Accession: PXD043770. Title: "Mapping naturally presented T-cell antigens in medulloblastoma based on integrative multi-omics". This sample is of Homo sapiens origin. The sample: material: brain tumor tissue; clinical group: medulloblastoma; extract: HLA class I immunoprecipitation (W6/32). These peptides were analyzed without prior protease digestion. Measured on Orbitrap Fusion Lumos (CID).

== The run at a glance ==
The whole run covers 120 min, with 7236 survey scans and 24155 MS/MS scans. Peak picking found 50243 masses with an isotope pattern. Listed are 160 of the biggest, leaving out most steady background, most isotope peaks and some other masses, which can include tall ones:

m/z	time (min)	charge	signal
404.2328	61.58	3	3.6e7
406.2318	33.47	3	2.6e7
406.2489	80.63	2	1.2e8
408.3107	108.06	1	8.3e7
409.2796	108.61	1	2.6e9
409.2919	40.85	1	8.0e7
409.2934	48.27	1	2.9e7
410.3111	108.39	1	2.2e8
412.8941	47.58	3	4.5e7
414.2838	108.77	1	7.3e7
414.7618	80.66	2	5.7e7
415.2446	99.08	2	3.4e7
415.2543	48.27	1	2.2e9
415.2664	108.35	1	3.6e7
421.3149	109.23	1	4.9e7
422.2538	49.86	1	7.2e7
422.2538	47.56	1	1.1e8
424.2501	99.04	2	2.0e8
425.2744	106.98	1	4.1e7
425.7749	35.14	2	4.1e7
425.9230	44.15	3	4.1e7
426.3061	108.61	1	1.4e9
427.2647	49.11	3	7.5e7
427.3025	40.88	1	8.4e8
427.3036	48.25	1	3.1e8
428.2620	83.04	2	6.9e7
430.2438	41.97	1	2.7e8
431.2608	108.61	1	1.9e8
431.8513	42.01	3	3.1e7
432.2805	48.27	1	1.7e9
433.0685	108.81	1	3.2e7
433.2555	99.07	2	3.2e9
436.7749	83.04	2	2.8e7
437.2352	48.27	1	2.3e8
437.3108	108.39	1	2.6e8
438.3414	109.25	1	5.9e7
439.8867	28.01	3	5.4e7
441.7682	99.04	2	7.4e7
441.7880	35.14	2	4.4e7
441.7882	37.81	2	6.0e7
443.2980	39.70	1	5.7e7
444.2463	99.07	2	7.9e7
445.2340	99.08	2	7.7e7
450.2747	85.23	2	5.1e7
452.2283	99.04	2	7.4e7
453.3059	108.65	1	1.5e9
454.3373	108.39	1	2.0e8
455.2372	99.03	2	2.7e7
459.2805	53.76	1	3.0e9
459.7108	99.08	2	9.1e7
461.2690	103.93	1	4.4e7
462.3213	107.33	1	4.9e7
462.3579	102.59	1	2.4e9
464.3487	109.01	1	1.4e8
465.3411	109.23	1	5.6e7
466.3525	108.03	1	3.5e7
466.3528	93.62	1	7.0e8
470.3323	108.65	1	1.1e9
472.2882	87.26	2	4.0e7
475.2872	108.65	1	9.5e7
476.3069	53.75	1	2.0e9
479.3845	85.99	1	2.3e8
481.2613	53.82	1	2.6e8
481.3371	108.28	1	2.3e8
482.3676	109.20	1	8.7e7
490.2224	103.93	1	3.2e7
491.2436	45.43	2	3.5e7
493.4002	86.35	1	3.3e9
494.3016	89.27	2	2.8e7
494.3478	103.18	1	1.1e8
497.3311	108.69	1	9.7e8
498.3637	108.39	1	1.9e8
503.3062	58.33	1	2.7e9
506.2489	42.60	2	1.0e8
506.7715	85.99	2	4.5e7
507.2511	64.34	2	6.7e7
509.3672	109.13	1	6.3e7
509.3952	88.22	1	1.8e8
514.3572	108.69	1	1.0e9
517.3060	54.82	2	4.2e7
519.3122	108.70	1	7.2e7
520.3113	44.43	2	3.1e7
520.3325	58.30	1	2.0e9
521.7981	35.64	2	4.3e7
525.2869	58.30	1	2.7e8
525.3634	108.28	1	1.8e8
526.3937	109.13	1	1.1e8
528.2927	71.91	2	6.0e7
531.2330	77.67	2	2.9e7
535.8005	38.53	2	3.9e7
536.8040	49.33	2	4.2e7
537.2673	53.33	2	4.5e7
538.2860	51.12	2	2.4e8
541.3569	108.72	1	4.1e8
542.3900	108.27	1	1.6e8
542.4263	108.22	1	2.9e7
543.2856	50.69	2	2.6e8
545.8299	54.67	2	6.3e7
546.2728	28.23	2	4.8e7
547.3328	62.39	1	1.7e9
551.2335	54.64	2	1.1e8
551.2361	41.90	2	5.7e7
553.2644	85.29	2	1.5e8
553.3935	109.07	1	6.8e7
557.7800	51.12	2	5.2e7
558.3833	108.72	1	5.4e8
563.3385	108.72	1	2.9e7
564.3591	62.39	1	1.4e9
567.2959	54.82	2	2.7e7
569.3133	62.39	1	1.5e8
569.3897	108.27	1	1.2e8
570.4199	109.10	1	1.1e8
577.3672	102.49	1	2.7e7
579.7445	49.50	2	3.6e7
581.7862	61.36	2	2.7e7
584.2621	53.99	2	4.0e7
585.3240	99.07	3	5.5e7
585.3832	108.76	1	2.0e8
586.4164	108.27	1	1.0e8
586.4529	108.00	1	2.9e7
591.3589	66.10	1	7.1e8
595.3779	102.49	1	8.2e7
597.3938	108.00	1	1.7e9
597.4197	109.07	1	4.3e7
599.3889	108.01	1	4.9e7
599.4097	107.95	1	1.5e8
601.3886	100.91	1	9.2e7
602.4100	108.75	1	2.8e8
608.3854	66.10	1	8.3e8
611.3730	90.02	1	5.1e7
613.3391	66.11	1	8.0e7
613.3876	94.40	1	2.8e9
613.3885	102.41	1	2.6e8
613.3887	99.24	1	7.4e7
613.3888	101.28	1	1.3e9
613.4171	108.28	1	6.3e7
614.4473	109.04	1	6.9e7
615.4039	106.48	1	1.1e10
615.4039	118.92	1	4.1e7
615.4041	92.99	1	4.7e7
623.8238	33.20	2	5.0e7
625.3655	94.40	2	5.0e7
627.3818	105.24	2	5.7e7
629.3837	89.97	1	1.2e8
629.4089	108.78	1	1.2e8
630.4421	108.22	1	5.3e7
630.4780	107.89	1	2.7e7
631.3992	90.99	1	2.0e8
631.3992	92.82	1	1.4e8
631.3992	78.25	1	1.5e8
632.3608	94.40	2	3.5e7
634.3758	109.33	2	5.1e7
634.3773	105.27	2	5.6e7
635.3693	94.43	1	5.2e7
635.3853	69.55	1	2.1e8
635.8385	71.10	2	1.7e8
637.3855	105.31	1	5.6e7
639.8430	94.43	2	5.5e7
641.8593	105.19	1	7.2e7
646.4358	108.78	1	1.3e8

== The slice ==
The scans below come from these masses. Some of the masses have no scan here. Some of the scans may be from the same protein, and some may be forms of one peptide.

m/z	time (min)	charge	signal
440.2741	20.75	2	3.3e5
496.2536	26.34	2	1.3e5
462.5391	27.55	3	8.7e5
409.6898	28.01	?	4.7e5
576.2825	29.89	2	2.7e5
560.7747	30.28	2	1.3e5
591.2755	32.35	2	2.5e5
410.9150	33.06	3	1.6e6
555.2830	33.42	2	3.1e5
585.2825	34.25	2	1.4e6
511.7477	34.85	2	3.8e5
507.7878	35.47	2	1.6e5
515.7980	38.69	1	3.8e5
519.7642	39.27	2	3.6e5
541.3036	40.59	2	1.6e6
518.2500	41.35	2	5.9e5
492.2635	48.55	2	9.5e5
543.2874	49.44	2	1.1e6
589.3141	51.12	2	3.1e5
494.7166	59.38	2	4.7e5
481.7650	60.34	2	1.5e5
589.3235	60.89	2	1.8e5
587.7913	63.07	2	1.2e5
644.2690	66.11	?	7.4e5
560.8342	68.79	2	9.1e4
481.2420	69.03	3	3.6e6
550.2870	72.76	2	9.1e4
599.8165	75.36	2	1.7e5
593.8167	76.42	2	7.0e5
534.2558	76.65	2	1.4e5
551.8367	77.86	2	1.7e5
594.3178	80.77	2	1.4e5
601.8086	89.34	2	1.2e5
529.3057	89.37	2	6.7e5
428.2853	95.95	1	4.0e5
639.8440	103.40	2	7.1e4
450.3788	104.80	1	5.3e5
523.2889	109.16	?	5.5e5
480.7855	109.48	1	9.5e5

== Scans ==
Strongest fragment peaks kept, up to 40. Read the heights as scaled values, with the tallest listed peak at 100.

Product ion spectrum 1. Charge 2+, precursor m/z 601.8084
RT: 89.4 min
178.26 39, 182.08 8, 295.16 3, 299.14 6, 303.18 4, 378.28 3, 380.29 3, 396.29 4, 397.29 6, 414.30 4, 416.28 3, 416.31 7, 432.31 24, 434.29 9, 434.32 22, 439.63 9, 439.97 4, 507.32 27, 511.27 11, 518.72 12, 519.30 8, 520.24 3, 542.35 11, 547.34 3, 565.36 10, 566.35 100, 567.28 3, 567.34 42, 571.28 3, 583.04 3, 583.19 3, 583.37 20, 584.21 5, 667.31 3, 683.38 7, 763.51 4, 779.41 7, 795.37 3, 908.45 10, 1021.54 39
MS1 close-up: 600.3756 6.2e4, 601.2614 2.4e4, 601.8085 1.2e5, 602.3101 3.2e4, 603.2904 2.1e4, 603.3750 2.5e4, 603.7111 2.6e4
Potential peptides:
* FIDGSFQLLY | 0.99
Peak labels:
y1 182.08
y2 295.16
b5 520.24
b6 667.31
y5 683.38
b7 795.37
b8 908.45
b9 1021.54

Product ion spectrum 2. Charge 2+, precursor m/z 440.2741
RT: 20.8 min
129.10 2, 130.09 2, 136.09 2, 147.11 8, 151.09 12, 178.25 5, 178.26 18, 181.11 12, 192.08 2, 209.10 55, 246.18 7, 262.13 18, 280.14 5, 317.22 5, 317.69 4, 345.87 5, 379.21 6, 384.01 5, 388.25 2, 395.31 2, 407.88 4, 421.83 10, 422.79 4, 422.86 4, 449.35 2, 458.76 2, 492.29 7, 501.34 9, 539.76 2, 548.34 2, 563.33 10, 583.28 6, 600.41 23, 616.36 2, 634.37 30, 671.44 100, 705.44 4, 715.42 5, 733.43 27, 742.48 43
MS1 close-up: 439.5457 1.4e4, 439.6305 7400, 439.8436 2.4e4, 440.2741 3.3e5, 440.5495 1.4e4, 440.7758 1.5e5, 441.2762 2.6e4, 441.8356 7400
Potential peptides:
* HAAVIAAVK | 0.99
Peak labels:
y1-H2O 129.10
y1-NH3 130.09
y1 147.11
a2 181.11
b2 209.10
y2 246.18
b3-H2O 262.13
b3 280.14
y3 317.22
b7²⁺ 317.69
b4 379.21
y4 388.25
b5 492.29
y5 501.34
b6 563.33
y6 600.41
b7-H2O 616.36
b7 634.37
y7 671.44
a8 705.44
b8-H2O 715.42
b8 733.43
y8 742.48

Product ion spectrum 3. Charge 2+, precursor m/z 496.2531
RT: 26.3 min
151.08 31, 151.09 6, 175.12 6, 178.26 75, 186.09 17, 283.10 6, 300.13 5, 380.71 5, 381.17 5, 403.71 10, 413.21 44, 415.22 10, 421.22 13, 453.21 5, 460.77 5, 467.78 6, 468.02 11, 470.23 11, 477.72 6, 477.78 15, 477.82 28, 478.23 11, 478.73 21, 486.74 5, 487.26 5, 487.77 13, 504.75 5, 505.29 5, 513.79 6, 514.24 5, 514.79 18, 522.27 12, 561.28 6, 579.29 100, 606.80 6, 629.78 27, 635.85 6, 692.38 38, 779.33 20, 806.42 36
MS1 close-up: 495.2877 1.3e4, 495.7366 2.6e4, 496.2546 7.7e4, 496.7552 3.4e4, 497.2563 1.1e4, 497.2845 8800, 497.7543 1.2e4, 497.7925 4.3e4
Potential peptides:
* NANLGTVM(ox)R | 0.99
Peak labels:
y1 175.12
b2 186.09
b3-NH3 283.10
b3 300.13
y7²⁺ 403.71
b4 413.21
y3 421.22
b5-NH3 453.21
y4 522.27
y5-H2O 561.28
y5 579.29
y6 692.38
y7 806.42

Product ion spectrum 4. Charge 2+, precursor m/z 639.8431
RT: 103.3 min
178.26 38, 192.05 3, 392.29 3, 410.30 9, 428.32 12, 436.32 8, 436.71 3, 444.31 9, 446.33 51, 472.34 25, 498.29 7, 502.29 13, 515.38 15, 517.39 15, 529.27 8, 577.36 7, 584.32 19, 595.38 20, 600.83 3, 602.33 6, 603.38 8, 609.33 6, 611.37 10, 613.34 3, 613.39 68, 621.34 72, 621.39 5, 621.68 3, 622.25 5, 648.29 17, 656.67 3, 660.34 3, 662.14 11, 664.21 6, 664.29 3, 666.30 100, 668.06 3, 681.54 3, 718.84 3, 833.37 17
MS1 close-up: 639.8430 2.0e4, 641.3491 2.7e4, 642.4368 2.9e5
Potential peptides: unknown

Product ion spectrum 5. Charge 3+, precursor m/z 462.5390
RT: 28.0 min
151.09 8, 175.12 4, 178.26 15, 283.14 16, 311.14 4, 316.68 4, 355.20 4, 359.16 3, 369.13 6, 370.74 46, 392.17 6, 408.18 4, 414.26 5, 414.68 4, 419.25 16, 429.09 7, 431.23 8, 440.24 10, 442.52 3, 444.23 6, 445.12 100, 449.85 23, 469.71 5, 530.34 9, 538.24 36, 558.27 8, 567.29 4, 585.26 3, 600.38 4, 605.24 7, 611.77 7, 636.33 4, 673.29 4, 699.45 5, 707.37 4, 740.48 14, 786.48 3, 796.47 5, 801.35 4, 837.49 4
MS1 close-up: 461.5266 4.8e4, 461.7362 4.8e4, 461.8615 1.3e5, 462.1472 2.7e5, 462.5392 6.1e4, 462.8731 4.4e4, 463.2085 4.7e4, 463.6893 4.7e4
Potential peptides:
* YFHHQDGYRY | 0.99
Peak labels:
a2 283.14
b2 311.14
y8³⁺ 359.16
y6-H2O²⁺ 392.17
y9³⁺ 408.18
b6²⁺ 414.68
y7²⁺ 469.71
y8²⁺ 538.24
y4 558.27
b4 585.26
y9²⁺ 611.77
y5 673.29
y6 801.35

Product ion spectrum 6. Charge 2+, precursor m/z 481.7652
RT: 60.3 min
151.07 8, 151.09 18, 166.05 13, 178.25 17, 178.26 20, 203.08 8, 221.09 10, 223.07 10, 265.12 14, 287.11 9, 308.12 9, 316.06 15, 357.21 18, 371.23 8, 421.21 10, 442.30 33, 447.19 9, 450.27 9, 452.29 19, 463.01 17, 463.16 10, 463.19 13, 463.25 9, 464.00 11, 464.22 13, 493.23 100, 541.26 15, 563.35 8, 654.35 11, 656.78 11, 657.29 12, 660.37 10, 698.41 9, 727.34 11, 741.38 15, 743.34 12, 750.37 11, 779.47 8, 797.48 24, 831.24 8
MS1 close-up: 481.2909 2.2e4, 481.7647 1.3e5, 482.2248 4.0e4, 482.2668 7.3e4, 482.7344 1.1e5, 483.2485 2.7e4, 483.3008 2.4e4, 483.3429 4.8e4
Potential peptides:
* VITGVDIVM(ox) | 0.99
Peak labels:
y1 166.05
y2 265.12
b4 371.23
b5-H2O 452.29
y4 493.23
b7 698.41
y7 750.37
b8-H2O 779.47
b8 797.48

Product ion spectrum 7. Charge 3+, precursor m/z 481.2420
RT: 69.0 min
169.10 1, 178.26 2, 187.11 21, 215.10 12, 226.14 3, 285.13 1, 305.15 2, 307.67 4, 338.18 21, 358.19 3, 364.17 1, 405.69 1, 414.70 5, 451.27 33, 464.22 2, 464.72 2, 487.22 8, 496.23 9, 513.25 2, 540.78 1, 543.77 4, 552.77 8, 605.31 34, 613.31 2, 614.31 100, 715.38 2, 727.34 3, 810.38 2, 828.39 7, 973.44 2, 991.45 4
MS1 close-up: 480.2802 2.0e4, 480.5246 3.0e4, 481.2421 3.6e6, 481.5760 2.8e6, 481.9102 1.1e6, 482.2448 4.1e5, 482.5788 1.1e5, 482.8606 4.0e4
Potential peptides:
* EAALSRSM(ox)ELYR | 0.90
Peak labels:
y3²⁺ 226.14
y2 338.18
b7²⁺ 358.19
y5²⁺ 364.17
y3 451.27
b9-H2O²⁺ 487.22
b9²⁺ 496.23
b10-H2O²⁺ 543.77
b10²⁺ 552.77
b7 715.38
y5 727.34
b9-H2O 973.44
b9 991.45

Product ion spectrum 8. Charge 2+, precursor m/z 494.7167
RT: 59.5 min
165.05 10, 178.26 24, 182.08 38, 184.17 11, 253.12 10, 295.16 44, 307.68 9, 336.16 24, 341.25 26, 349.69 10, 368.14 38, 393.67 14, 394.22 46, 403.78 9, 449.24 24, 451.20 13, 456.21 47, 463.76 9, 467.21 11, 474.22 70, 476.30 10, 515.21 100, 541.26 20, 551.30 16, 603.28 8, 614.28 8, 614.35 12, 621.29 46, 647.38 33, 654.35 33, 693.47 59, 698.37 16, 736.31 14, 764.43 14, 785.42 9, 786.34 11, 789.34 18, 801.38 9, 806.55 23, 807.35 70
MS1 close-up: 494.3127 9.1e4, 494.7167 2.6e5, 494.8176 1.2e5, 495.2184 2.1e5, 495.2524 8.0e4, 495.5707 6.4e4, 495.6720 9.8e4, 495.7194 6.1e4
Potential peptides:
* SEASVFDAY | 0.99
Peak labels:
y1 182.08
y2 253.12
y3 368.14
b5-H2O 456.21
b5 474.22
y4 515.21
b6-H2O 603.28
y5 614.28
b6 621.29
b7 736.31
b8-H2O 789.34
b8 807.35

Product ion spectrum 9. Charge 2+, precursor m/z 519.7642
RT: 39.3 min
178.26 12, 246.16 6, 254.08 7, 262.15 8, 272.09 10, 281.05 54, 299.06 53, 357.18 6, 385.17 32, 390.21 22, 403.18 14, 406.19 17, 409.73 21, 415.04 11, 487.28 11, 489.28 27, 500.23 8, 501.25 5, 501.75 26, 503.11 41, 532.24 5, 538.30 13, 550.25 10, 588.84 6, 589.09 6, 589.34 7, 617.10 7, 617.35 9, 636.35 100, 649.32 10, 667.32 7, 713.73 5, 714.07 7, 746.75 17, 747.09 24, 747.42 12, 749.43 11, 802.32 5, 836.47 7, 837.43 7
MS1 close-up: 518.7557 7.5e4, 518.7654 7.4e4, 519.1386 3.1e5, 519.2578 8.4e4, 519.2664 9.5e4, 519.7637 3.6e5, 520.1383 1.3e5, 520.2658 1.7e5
Potential peptides:
* DSSIFVQSR | 0.99
Peak labels:
y2 262.15
b3-H2O 272.09
b4-H2O 385.17
y3 390.21
b4 403.18
y7-H2O²⁺ 409.73
y4 489.28
b5-H2O 532.24
b5 550.25
y5 636.35
b6 649.32
y6 749.43
y7 836.47

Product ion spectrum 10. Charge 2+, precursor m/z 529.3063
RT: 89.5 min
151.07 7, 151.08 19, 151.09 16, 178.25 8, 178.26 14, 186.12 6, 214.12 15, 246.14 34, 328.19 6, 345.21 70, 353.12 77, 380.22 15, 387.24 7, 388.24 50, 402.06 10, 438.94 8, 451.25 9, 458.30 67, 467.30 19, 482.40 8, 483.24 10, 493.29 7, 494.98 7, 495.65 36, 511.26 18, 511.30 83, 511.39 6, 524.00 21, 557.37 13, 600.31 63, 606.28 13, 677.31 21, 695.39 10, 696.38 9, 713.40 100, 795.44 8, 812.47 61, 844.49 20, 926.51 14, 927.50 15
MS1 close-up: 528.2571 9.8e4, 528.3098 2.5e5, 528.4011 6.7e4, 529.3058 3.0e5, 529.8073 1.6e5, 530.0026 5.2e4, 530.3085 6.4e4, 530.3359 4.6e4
Potential peptides:
* NVTWVIVNL | 0.99
Peak labels:
a2 186.12
b2 214.12
y2 246.14
y3-NH3 328.19
y3 345.21
y4 458.30
b4-H2O 483.24
y5 557.37
b5 600.31
b6-H2O 695.39
b6-NH3 696.38
b6 713.40
b7-NH3 795.44
b7 812.47
y7 844.49
b8 926.51

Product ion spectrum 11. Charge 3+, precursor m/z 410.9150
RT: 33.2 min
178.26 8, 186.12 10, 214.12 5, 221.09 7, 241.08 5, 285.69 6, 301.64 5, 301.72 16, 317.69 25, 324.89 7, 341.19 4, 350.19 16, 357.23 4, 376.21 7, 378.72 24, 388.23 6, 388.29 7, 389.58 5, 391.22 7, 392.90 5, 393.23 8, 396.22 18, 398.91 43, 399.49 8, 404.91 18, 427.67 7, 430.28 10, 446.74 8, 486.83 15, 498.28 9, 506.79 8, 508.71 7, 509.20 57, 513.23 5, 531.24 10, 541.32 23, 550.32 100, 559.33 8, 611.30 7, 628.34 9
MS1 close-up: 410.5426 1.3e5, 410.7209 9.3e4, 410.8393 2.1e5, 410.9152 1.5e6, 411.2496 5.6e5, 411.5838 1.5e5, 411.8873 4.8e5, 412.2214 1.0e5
Potential peptides:
* EELKETIKKL | 0.99
Peak labels:
b2-H2O 241.08
y5²⁺ 301.72
y8³⁺ 324.89
y6-H2O²⁺ 357.23
y3 388.29
prec-H2O³⁺ 404.91
y7²⁺ 430.28
y8²⁺ 486.83
b9-H2O²⁺ 541.32
b9²⁺ 550.32
b5-H2O 611.30

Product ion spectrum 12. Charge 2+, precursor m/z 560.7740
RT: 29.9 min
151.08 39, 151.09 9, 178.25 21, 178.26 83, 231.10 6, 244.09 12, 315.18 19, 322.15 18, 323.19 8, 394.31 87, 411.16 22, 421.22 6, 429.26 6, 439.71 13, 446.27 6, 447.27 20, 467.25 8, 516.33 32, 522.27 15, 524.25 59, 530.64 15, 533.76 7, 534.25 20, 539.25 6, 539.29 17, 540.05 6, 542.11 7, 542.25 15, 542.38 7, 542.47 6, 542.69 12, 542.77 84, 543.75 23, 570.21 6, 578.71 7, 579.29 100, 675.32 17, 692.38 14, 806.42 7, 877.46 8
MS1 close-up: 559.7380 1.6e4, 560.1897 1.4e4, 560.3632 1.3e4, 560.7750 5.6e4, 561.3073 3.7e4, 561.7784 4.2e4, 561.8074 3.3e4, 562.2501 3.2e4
Compared with scan 3, the neutral mass is about 129.04 Da heavier. Recurring here: scan 3's y3, y4, y5, y6 and y7. Moved by the same mass: that scan's b4 to 542.25 (b5 here).
Potential peptides:
* ENANLGTVM(ox)R | 0.99
Peak labels:
b2 244.09
y2 322.15
b4-H2O 411.16
y3 421.22
y4 522.27
b5-H2O 524.25
b5 542.25
y5 579.29
y6 692.38
y7 806.42
y8 877.46

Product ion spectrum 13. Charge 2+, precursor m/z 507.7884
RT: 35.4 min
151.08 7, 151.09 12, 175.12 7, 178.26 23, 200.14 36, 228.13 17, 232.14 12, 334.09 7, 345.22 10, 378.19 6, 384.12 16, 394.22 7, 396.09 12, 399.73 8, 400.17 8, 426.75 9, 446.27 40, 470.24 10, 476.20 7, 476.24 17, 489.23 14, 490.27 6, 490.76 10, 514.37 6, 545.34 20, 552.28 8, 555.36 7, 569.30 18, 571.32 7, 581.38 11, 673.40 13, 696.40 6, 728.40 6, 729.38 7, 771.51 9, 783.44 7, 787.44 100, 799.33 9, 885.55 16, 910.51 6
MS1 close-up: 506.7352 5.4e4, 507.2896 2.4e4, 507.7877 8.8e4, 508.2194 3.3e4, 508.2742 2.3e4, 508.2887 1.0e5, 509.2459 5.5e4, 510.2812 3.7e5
Potential peptides:
* NINQVTLGR | 0.99
Peak labels:
y1 175.12
a2 200.14
b2 228.13
y2 232.14
y3 345.22
y7²⁺ 394.22
y4 446.27
b4 470.24
y5 545.34
b5-NH3 552.28
b5 569.30
y6 673.40
b7 783.44
y7 787.44

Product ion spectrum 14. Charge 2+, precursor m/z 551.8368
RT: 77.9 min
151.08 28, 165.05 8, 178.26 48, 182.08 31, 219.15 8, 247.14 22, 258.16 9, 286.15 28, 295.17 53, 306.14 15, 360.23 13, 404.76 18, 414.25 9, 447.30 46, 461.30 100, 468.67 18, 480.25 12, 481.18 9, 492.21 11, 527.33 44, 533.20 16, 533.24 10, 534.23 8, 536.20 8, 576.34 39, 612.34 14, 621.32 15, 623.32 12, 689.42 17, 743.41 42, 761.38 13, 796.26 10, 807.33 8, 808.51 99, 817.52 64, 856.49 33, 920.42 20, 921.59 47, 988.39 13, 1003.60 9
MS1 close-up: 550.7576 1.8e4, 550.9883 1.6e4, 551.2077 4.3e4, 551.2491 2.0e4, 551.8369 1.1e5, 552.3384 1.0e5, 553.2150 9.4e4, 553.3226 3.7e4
Potential peptides:
* VWKIPAILY | 0.99
Peak labels:
y1 182.08
a2 258.16
b2 286.15
y2 295.17
b7²⁺ 404.76
b3 414.25
b8²⁺ 461.30
b4 527.33
y5 576.34
y6 689.42
b7 808.51
y7 817.52
b8 921.59
y8 1003.60

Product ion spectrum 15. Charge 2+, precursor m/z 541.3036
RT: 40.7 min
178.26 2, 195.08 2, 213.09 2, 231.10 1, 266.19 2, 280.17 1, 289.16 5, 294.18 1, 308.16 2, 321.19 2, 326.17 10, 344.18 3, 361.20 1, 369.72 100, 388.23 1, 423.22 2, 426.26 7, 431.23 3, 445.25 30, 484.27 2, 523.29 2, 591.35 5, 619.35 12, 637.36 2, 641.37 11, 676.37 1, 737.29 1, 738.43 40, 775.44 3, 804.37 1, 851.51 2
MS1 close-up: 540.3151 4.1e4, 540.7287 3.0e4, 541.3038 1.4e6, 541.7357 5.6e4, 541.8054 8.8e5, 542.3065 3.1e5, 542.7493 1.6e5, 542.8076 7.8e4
Potential peptides:
* ETLPPVGVNR | 0.99
Peak labels:
b2-H2O 213.09
b2 231.10
y2 289.16
internal-PPV 294.18
y6²⁺ 321.19
b3-H2O 326.17
b3 344.18
y7-NH3²⁺ 361.20
y7²⁺ 369.72
y3 388.23
b4-H2O 423.22
y8²⁺ 426.26
y4 445.25
b6-H2O 619.35
b6 637.36
y6 641.37
b7-H2O 676.37
y7 738.43
b8-H2O 775.44
y8 851.51

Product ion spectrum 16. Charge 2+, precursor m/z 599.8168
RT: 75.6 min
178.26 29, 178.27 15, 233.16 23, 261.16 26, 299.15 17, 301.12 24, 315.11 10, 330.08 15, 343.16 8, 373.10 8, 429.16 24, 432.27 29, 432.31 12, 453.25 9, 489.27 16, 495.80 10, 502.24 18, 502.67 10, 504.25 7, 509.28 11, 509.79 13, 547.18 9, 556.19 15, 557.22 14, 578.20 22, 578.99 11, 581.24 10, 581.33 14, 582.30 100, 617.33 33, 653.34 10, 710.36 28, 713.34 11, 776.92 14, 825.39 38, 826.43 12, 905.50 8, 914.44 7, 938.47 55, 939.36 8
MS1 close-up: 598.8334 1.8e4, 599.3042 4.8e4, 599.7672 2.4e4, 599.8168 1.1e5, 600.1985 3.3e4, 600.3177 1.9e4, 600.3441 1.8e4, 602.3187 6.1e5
Potential peptides:
* FLLDGAPFRY | 0.99
Peak labels:
a2 233.16
b2 261.16
b4 489.27
b9²⁺ 509.28
y4 582.30
b6 617.33
y5 653.34
y6 710.36
y7 825.39
y8 938.47

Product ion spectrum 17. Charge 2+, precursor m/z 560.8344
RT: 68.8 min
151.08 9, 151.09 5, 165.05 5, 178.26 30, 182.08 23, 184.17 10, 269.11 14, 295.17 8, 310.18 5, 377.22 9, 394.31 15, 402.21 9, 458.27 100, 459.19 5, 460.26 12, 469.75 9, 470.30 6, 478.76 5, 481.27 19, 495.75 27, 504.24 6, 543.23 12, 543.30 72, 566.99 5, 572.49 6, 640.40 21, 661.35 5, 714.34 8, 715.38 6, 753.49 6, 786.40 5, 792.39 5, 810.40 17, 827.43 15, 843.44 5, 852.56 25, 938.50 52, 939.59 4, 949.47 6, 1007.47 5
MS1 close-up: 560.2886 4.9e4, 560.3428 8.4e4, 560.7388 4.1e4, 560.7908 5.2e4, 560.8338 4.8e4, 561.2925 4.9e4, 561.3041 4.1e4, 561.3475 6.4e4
Potential peptides:
* KEVLGILVSY | 0.99
Peak labels:
y1 182.08
y2 269.11
b4 470.30
y4 481.27
b6 640.40
b7 753.49
b8 852.56
b9 939.59

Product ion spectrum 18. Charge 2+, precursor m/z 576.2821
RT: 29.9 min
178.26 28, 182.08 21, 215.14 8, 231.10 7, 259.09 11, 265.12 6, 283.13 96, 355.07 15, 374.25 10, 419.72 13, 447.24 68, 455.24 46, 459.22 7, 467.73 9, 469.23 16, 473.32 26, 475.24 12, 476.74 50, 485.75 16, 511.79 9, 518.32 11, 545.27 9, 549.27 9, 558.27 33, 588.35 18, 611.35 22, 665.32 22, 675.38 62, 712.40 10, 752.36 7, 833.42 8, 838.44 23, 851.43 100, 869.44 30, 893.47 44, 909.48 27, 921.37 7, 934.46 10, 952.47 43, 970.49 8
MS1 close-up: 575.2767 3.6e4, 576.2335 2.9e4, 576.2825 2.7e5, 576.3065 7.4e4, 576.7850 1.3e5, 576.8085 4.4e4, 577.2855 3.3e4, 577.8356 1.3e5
Potential peptides:
* EEPKQASVTY | 0.90
Peak labels:
y1 182.08
a2 231.10
b2 259.09
y2-H2O 265.12
y2 283.13
y8²⁺ 447.24
y4 469.23
b9-H2O²⁺ 476.74
b9²⁺ 485.75
internal-PKQASV 611.35
b6-H2O 665.32
b7-H2O 752.36
b8-H2O 851.43
b8 869.44
y8 893.47
b9-H2O 952.47
b9 970.49
Apparently also in the isolation window: EIAYSDVAKR (2+), giving y3 374.25, y4 473.32, y5 588.35, y6 675.38, y7 838.44, y8 909.48

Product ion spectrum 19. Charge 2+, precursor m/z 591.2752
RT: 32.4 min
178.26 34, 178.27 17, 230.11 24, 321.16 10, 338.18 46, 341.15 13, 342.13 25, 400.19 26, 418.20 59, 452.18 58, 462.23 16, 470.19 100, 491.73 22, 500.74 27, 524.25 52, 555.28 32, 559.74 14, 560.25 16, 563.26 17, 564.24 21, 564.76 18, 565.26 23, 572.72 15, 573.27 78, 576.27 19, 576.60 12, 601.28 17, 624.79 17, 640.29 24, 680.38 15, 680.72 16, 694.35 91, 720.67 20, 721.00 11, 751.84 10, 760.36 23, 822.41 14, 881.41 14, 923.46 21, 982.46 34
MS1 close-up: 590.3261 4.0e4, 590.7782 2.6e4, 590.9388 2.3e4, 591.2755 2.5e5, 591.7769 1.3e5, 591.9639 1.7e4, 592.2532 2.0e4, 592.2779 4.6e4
Potential peptides:
* EETQIGGERY | 0.99
Peak labels:
internal-TQ 230.11
y2-NH3 321.16
y2 338.18
b3-H2O 342.13
internal-GGER 400.19
y8²⁺ 462.23
b4-H2O 470.19
b9-H2O²⁺ 491.73
b9²⁺ 500.74
y4 524.25
y5-H2O 563.26
y5-NH3 564.24
b5 601.28
b6-H2O 640.29
y6 694.35
y7 822.41
y8 923.46
b9-H2O 982.46

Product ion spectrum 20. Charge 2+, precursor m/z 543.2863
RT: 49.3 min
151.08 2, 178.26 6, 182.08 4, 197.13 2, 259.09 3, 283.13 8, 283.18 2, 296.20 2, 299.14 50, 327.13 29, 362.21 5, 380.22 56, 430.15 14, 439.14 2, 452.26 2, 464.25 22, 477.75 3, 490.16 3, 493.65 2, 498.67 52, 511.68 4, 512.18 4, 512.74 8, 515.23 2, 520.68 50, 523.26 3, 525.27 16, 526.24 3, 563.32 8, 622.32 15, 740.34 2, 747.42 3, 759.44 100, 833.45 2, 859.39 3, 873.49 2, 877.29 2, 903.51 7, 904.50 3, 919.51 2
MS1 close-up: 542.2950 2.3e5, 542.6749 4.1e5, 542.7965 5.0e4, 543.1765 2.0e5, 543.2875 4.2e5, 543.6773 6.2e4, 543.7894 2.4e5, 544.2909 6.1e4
Potential peptides:
* YYPVVPGKY | 0.99
Peak labels:
y1 182.08
internal-PV 197.13
internal-PGK 283.18
internal-PVV 296.20
a2 299.14
b2 327.13
y7²⁺ 380.22
y4 464.25
b4 523.26
y5 563.32
b5 622.32
y7 759.44

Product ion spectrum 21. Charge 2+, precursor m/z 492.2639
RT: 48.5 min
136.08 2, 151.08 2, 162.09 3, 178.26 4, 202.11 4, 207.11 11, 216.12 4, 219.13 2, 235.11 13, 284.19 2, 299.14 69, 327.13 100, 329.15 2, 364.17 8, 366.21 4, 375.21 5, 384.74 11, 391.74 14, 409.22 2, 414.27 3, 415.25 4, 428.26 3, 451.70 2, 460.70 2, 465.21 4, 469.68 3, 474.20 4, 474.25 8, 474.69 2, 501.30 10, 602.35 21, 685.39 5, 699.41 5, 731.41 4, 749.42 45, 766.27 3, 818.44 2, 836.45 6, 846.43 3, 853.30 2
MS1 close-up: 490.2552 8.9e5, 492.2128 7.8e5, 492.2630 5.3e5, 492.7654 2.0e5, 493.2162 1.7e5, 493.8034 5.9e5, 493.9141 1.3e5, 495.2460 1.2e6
Potential peptides:
* FSFTSPAVK | 0.99
Peak labels:
a2 207.11
b2 235.11
b3-H2O 364.17
y7-H2O²⁺ 366.21
y7²⁺ 375.21
y4 414.27
b4-H2O 465.21
y5 501.30
y6 602.35
y7-H2O 731.41
y7 749.42
y8-H2O 818.44
y8 836.45

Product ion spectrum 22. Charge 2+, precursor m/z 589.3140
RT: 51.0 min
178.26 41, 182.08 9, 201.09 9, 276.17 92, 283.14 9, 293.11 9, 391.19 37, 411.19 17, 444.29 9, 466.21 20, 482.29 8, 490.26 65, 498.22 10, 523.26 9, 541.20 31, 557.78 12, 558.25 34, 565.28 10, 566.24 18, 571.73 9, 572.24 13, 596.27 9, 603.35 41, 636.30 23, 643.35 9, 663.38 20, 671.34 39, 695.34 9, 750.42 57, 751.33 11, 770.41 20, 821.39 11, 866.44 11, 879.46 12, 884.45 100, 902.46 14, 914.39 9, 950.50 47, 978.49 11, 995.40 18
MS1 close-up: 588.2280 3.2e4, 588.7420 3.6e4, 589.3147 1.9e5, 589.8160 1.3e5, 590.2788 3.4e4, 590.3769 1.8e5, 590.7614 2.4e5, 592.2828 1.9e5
Potential peptides:
* QVAEFIVDTR | 0.99
Peak labels:
internal-AE 201.09
y2 276.17
y3 391.19
b4-NH3 411.19
y4 490.26
b5-NH3 558.25
y5 603.35
b6-NH3 671.34
y6 750.42
b7-NH3 770.41
y7 879.46
b8-H2O 884.45
b8 902.46
y8 950.50

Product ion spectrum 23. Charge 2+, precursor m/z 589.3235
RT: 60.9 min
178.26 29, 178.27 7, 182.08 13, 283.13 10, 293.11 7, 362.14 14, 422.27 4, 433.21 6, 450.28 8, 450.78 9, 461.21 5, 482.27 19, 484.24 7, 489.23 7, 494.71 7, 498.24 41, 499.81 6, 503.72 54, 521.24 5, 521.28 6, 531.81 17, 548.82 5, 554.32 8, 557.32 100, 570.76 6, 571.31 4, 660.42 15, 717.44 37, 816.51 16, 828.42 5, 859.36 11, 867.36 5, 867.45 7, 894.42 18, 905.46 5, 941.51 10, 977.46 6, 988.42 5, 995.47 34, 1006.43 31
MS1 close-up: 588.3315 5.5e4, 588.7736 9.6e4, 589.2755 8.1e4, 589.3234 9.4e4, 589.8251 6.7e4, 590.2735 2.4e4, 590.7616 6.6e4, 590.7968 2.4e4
Potential peptides:
* DVM(ox)VGPFKLR | 0.99
Peak labels:
b3 362.14
y8-CH4SO²⁺ 450.28
y8-CH4SO²⁺ 13C 450.78
b4 461.21
y8²⁺ 482.27
y9-CH4SO²⁺ 499.81
y9²⁺ 531.81
prec-CH4SO²⁺ 557.32
y5 660.42
y6 717.44
y7 816.51
Apparently also in the isolation window: AVFDKM(ox)WTY (2+), giving y1 182.08, y2 283.13, b4 433.21, y6 859.36, b7 894.42, b8 995.47, y7 1006.43

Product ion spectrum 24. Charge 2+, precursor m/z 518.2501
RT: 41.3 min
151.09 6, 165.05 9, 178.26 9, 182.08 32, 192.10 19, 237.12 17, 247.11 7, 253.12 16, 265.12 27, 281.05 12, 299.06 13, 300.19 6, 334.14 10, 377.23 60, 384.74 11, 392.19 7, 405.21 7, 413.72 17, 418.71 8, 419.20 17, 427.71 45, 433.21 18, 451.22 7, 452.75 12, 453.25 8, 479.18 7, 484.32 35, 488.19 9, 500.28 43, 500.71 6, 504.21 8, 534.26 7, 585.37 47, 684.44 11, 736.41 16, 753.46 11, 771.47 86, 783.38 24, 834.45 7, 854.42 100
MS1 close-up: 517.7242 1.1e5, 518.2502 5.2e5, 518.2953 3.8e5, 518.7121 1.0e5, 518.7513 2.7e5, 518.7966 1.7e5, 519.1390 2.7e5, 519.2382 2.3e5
Potential peptides:
* AM(ox)SHLNLAY | 0.85
Peak labels:
y1 182.08
y2 253.12
b7²⁺ 392.19
b8-H2O²⁺ 418.71
b8-NH3²⁺ 419.20
b8²⁺ 427.71
b7 783.38
b8 854.42
Apparently also in the isolation window: YTSVTPVLR (2+), giving b2 265.12, b4 451.22, y4 484.32, y5 585.37, y6 684.44, y7 771.47

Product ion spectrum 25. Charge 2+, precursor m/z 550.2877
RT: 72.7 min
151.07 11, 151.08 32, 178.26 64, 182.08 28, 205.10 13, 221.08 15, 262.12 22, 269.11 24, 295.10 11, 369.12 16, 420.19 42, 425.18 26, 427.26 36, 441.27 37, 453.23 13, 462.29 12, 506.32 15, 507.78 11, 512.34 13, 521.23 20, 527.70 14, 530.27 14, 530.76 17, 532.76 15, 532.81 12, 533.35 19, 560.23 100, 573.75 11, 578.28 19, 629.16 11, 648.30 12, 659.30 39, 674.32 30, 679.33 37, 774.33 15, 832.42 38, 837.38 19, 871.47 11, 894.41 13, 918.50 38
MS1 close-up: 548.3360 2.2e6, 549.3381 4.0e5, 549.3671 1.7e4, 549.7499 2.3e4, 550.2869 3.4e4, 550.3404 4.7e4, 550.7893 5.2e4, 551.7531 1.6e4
Potential peptides:
* VLIDVGTGYY | 0.90
Peak labels:
y1 182.08
b4 441.27
y5 560.23
y6 659.30
y7 774.33
b9 918.50
Apparently also in the isolation window: TESFLTSQW (2+), giving y1 205.10, y3 420.19, y4 521.23, b5 578.28, b6 679.33

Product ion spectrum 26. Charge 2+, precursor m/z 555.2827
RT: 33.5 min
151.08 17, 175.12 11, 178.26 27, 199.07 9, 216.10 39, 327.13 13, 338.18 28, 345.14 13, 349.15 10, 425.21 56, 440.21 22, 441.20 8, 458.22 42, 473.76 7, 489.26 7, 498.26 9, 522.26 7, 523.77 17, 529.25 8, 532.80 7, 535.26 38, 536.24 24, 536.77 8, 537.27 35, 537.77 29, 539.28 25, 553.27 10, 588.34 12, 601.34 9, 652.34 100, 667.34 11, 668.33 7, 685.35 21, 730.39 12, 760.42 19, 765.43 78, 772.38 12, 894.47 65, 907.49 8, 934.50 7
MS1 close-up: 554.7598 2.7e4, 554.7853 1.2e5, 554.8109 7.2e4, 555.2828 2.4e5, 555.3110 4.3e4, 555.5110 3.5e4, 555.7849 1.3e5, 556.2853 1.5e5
Potential peptides:
* NTELVQSYR | 0.99
Peak labels:
y1 175.12
b2-NH3 199.07
b2 216.10
b3-H2O 327.13
y2 338.18
b3 345.14
y3 425.21
b4-H2O 440.21
b4-NH3 441.20
b4 458.22
y8-H2O²⁺ 489.26
y8²⁺ 498.26
y4-H2O 535.26
y4-NH3 536.24
b5-H2O 539.28
y4 553.27
y5 652.34
b6-H2O 667.34
b6-NH3 668.33
b6 685.35
y6 765.43
b7 772.38
y7 894.47

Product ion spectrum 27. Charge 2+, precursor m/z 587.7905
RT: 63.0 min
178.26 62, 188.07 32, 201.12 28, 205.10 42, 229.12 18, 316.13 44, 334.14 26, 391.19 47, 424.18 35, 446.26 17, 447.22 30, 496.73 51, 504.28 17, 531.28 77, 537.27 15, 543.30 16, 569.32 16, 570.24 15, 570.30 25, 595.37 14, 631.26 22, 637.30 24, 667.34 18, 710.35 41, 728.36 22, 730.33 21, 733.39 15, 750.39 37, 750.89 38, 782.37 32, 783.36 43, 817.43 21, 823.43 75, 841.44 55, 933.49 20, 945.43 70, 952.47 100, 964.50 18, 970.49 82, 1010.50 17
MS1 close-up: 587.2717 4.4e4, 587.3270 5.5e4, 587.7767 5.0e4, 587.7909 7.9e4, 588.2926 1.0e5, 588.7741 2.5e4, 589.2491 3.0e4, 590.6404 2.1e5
Potential peptides:
* EEERLALEW | 0.90
Peak labels:
y1 205.10
y2-H2O 316.13
y2 334.14
y3 447.22
b6-H2O 710.35
b6 728.36
b7-H2O 823.43
b7 841.44
b8-H2O 952.47
b8 970.49
Apparently also in the isolation window: DLYDYISER (2+), giving b2 229.12, y3 391.19, y4 504.28, y5 667.34, y6 782.37, b6 783.36, y7 945.43

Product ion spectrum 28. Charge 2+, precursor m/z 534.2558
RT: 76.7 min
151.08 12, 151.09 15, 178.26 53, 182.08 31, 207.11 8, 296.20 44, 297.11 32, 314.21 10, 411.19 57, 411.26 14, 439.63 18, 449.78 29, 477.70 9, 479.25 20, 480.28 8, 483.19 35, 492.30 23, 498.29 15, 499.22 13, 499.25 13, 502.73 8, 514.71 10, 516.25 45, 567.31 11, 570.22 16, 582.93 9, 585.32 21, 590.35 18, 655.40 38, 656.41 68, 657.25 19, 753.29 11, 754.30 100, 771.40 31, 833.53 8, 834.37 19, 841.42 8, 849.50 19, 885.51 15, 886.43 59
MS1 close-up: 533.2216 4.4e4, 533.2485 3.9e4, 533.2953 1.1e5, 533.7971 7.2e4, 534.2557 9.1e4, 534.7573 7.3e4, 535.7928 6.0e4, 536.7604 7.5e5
Potential peptides:
* VTLPSDWSY | 0.98
Peak labels:
y1 182.08
b3-H2O 296.20
b3 314.21
b4 411.26
b5-H2O 480.28
b5 498.29
y4 570.22
y5 657.25
y6 754.30
b8 886.43

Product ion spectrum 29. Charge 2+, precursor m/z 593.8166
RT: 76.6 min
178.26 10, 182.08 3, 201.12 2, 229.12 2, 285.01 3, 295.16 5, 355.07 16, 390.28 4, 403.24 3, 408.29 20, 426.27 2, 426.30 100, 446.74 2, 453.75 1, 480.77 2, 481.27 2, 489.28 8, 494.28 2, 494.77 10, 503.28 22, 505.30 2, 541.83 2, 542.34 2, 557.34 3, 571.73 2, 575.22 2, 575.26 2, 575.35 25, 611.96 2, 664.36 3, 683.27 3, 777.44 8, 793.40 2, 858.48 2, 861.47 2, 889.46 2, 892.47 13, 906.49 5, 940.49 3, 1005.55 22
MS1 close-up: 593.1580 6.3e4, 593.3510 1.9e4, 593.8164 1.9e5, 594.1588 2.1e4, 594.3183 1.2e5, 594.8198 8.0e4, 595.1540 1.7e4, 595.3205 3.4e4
Potential peptides:
* VFRFNLDLY | 0.99
Peak labels:
y1 182.08
y2 295.16
b3 403.24
b7²⁺ 446.74
b8-H2O²⁺ 494.28
b8-NH3²⁺ 494.77
b8²⁺ 503.28
b5 664.36
b6 777.44
b7 892.47
y7 940.49
b8 1005.55

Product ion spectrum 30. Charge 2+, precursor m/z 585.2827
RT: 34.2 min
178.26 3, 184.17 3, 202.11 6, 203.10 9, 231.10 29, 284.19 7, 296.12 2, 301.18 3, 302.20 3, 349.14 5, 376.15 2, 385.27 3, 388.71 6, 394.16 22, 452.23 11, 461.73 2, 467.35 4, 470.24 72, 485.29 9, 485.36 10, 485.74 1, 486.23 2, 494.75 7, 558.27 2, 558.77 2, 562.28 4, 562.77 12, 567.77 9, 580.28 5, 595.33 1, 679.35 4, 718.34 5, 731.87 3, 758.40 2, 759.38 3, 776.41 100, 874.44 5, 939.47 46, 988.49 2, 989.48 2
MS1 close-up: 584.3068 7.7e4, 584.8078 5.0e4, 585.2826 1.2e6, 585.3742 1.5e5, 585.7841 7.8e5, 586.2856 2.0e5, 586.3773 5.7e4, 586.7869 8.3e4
Potential peptides:
* TEYPVQRNY | 0.99
Peak labels:
a2 203.10
b2 231.10
y2 296.12
b3-H2O 376.15
y6²⁺ 388.71
b3 394.16
y3 452.23
y7-NH3²⁺ 461.73
y7²⁺ 470.24
b8-H2O²⁺ 485.74
b8-NH3²⁺ 486.23
b8²⁺ 494.75
y4-H2O 562.28
y4 580.28
internal-PVQRN 595.33
y5 679.35
b6 718.34
y6-NH3 759.38
y6 776.41
b7 874.44
y7 939.47
b8 988.49

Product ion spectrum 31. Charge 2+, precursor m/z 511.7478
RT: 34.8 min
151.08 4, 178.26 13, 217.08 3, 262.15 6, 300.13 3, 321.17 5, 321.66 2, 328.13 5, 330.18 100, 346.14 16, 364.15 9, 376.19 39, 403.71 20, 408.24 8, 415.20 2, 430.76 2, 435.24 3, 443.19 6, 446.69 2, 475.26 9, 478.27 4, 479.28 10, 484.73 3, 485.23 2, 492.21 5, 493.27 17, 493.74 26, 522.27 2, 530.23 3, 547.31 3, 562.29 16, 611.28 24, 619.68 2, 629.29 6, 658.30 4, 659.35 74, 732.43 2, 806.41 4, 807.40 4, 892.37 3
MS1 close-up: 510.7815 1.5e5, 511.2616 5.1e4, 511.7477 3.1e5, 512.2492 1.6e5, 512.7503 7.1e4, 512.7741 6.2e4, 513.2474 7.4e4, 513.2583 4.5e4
Potential peptides:
* ESFPSVNSR | 0.99
Peak labels:
b2 217.08
y2 262.15
y6-H2O²⁺ 321.17
y6-NH3²⁺ 321.66
y6²⁺ 330.18
b3-H2O 346.14
b3 364.15
y3 376.19
y7²⁺ 403.71
b4-H2O 443.19
y4 475.26
b5-H2O 530.23
y5 562.29
b6-H2O 629.29
y6 659.35
y7 806.41

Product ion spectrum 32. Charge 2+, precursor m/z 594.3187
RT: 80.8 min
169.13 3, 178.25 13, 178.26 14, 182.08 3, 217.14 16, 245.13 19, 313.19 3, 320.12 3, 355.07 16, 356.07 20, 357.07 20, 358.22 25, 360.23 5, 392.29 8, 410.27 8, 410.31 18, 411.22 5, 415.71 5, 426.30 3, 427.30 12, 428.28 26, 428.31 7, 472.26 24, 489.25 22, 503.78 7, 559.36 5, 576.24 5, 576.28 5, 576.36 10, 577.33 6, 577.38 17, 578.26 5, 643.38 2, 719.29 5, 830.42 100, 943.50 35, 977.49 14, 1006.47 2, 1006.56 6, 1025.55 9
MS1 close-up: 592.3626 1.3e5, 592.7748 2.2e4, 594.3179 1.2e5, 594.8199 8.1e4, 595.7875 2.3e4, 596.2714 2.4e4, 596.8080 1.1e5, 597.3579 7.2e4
Potential peptides:
* IMLPFRFTY | 0.90
Peak labels:
y1 182.08
a2 217.14
b2 245.13
b3 358.22
y6²⁺ 415.71
y7²⁺ 472.26
b8²⁺ 503.78
y6 830.42
y7 943.50
b8 1006.56

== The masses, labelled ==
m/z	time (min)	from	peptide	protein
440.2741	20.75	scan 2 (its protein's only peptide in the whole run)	HAAVIAAVK	ZC3H11A (rests on one peptide)
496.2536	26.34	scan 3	NANLGTVM(ox)R	NMNAT2
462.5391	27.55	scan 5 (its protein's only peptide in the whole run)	YFHHQDGYRY	N4BP2L2 (rests on one peptide)
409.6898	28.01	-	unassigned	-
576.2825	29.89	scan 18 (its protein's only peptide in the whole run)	EEPKQASVTY	SDC3 (rests on one peptide)
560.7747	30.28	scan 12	ENANLGTVM(ox)R	NMNAT2
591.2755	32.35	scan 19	EETQIGGERY	CCT7
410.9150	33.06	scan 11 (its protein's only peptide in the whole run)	EELKETIKKL	DEK (rests on one peptide)
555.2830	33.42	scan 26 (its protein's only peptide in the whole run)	NTELVQSYR	NDRG4 (rests on one peptide)
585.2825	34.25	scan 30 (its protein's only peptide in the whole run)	TEYPVQRNY	MPRIP (rests on one peptide)
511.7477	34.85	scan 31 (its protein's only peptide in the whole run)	ESFPSVNSR	DDX31 (rests on one peptide)
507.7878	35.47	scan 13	NINQVTLGR	NFIX
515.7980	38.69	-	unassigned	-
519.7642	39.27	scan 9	DSSIFVQSR	SMAD5 (or a close relative)
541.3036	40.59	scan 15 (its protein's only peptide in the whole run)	ETLPPVGVNR	ACOT1 (or a close relative) (rests on one peptide)
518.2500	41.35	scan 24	AM(ox)SHLNLAY	ZSWIM5
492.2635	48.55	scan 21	FSFTSPAVK	SMAD5 (or a close relative)
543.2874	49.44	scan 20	YYPVVPGKY	FLNC
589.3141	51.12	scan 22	QVAEFIVDTR	FLNC
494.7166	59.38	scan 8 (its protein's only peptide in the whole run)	SEASVFDAY	RPS26 (rests on one peptide)
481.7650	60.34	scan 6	VITGVDIVM(ox)	TPT1
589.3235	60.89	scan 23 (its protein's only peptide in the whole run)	DVM(ox)VGPFKLR	PALM2AKAP2 (rests on one peptide)
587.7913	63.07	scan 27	EEERLALEW	NISCH
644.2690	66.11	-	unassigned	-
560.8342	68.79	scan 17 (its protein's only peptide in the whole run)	KEVLGILVSY	ARRB2 (rests on one peptide)
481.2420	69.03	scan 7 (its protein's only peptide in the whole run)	EAALSRSM(ox)ELYR	VPS9D1 (rests on one peptide)
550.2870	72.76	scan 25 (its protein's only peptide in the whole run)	VLIDVGTGYY	PFDN5 (rests on one peptide)
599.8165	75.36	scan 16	FLLDGAPFRY	GLB1L
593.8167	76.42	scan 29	VFRFNLDLY	VPS13C
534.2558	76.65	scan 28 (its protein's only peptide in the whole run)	VTLPSDWSY	CIART (rests on one peptide)
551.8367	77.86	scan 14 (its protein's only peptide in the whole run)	VWKIPAILY	PSMG1 (rests on one peptide)
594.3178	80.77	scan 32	IMLPFRFTY	FAF2
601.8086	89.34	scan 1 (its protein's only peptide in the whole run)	FIDGSFQLLY	TRPV4 (rests on one peptide)
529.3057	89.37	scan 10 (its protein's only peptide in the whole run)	NVTWVIVNL	KPNA3 (rests on one peptide)
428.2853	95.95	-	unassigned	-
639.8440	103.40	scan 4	unassigned	-
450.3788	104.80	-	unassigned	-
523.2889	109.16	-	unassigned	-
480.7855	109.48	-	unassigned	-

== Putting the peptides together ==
- Scans 3 and 12: 2 peptides of Nicotinamide/nicotinic acid mononucleotide adenylyltransferase 2 (NMNAT2, Q9BZQ4). These scans cover residues 178-187 of its 307 residues.
- Scans 9 and 21: 2 peptides of Mothers against decapentaplegic homolog 5 (SMAD5, Q99717). These scans cover residues 8-16 and 350-358 of its 465 residues. Each could also come from a close relative.
- Scans 20 and 22: 2 peptides of Filamin-C (FLNC, Q14315). These scans cover residues 537-545 and 2058-2067 of its 2725 residues.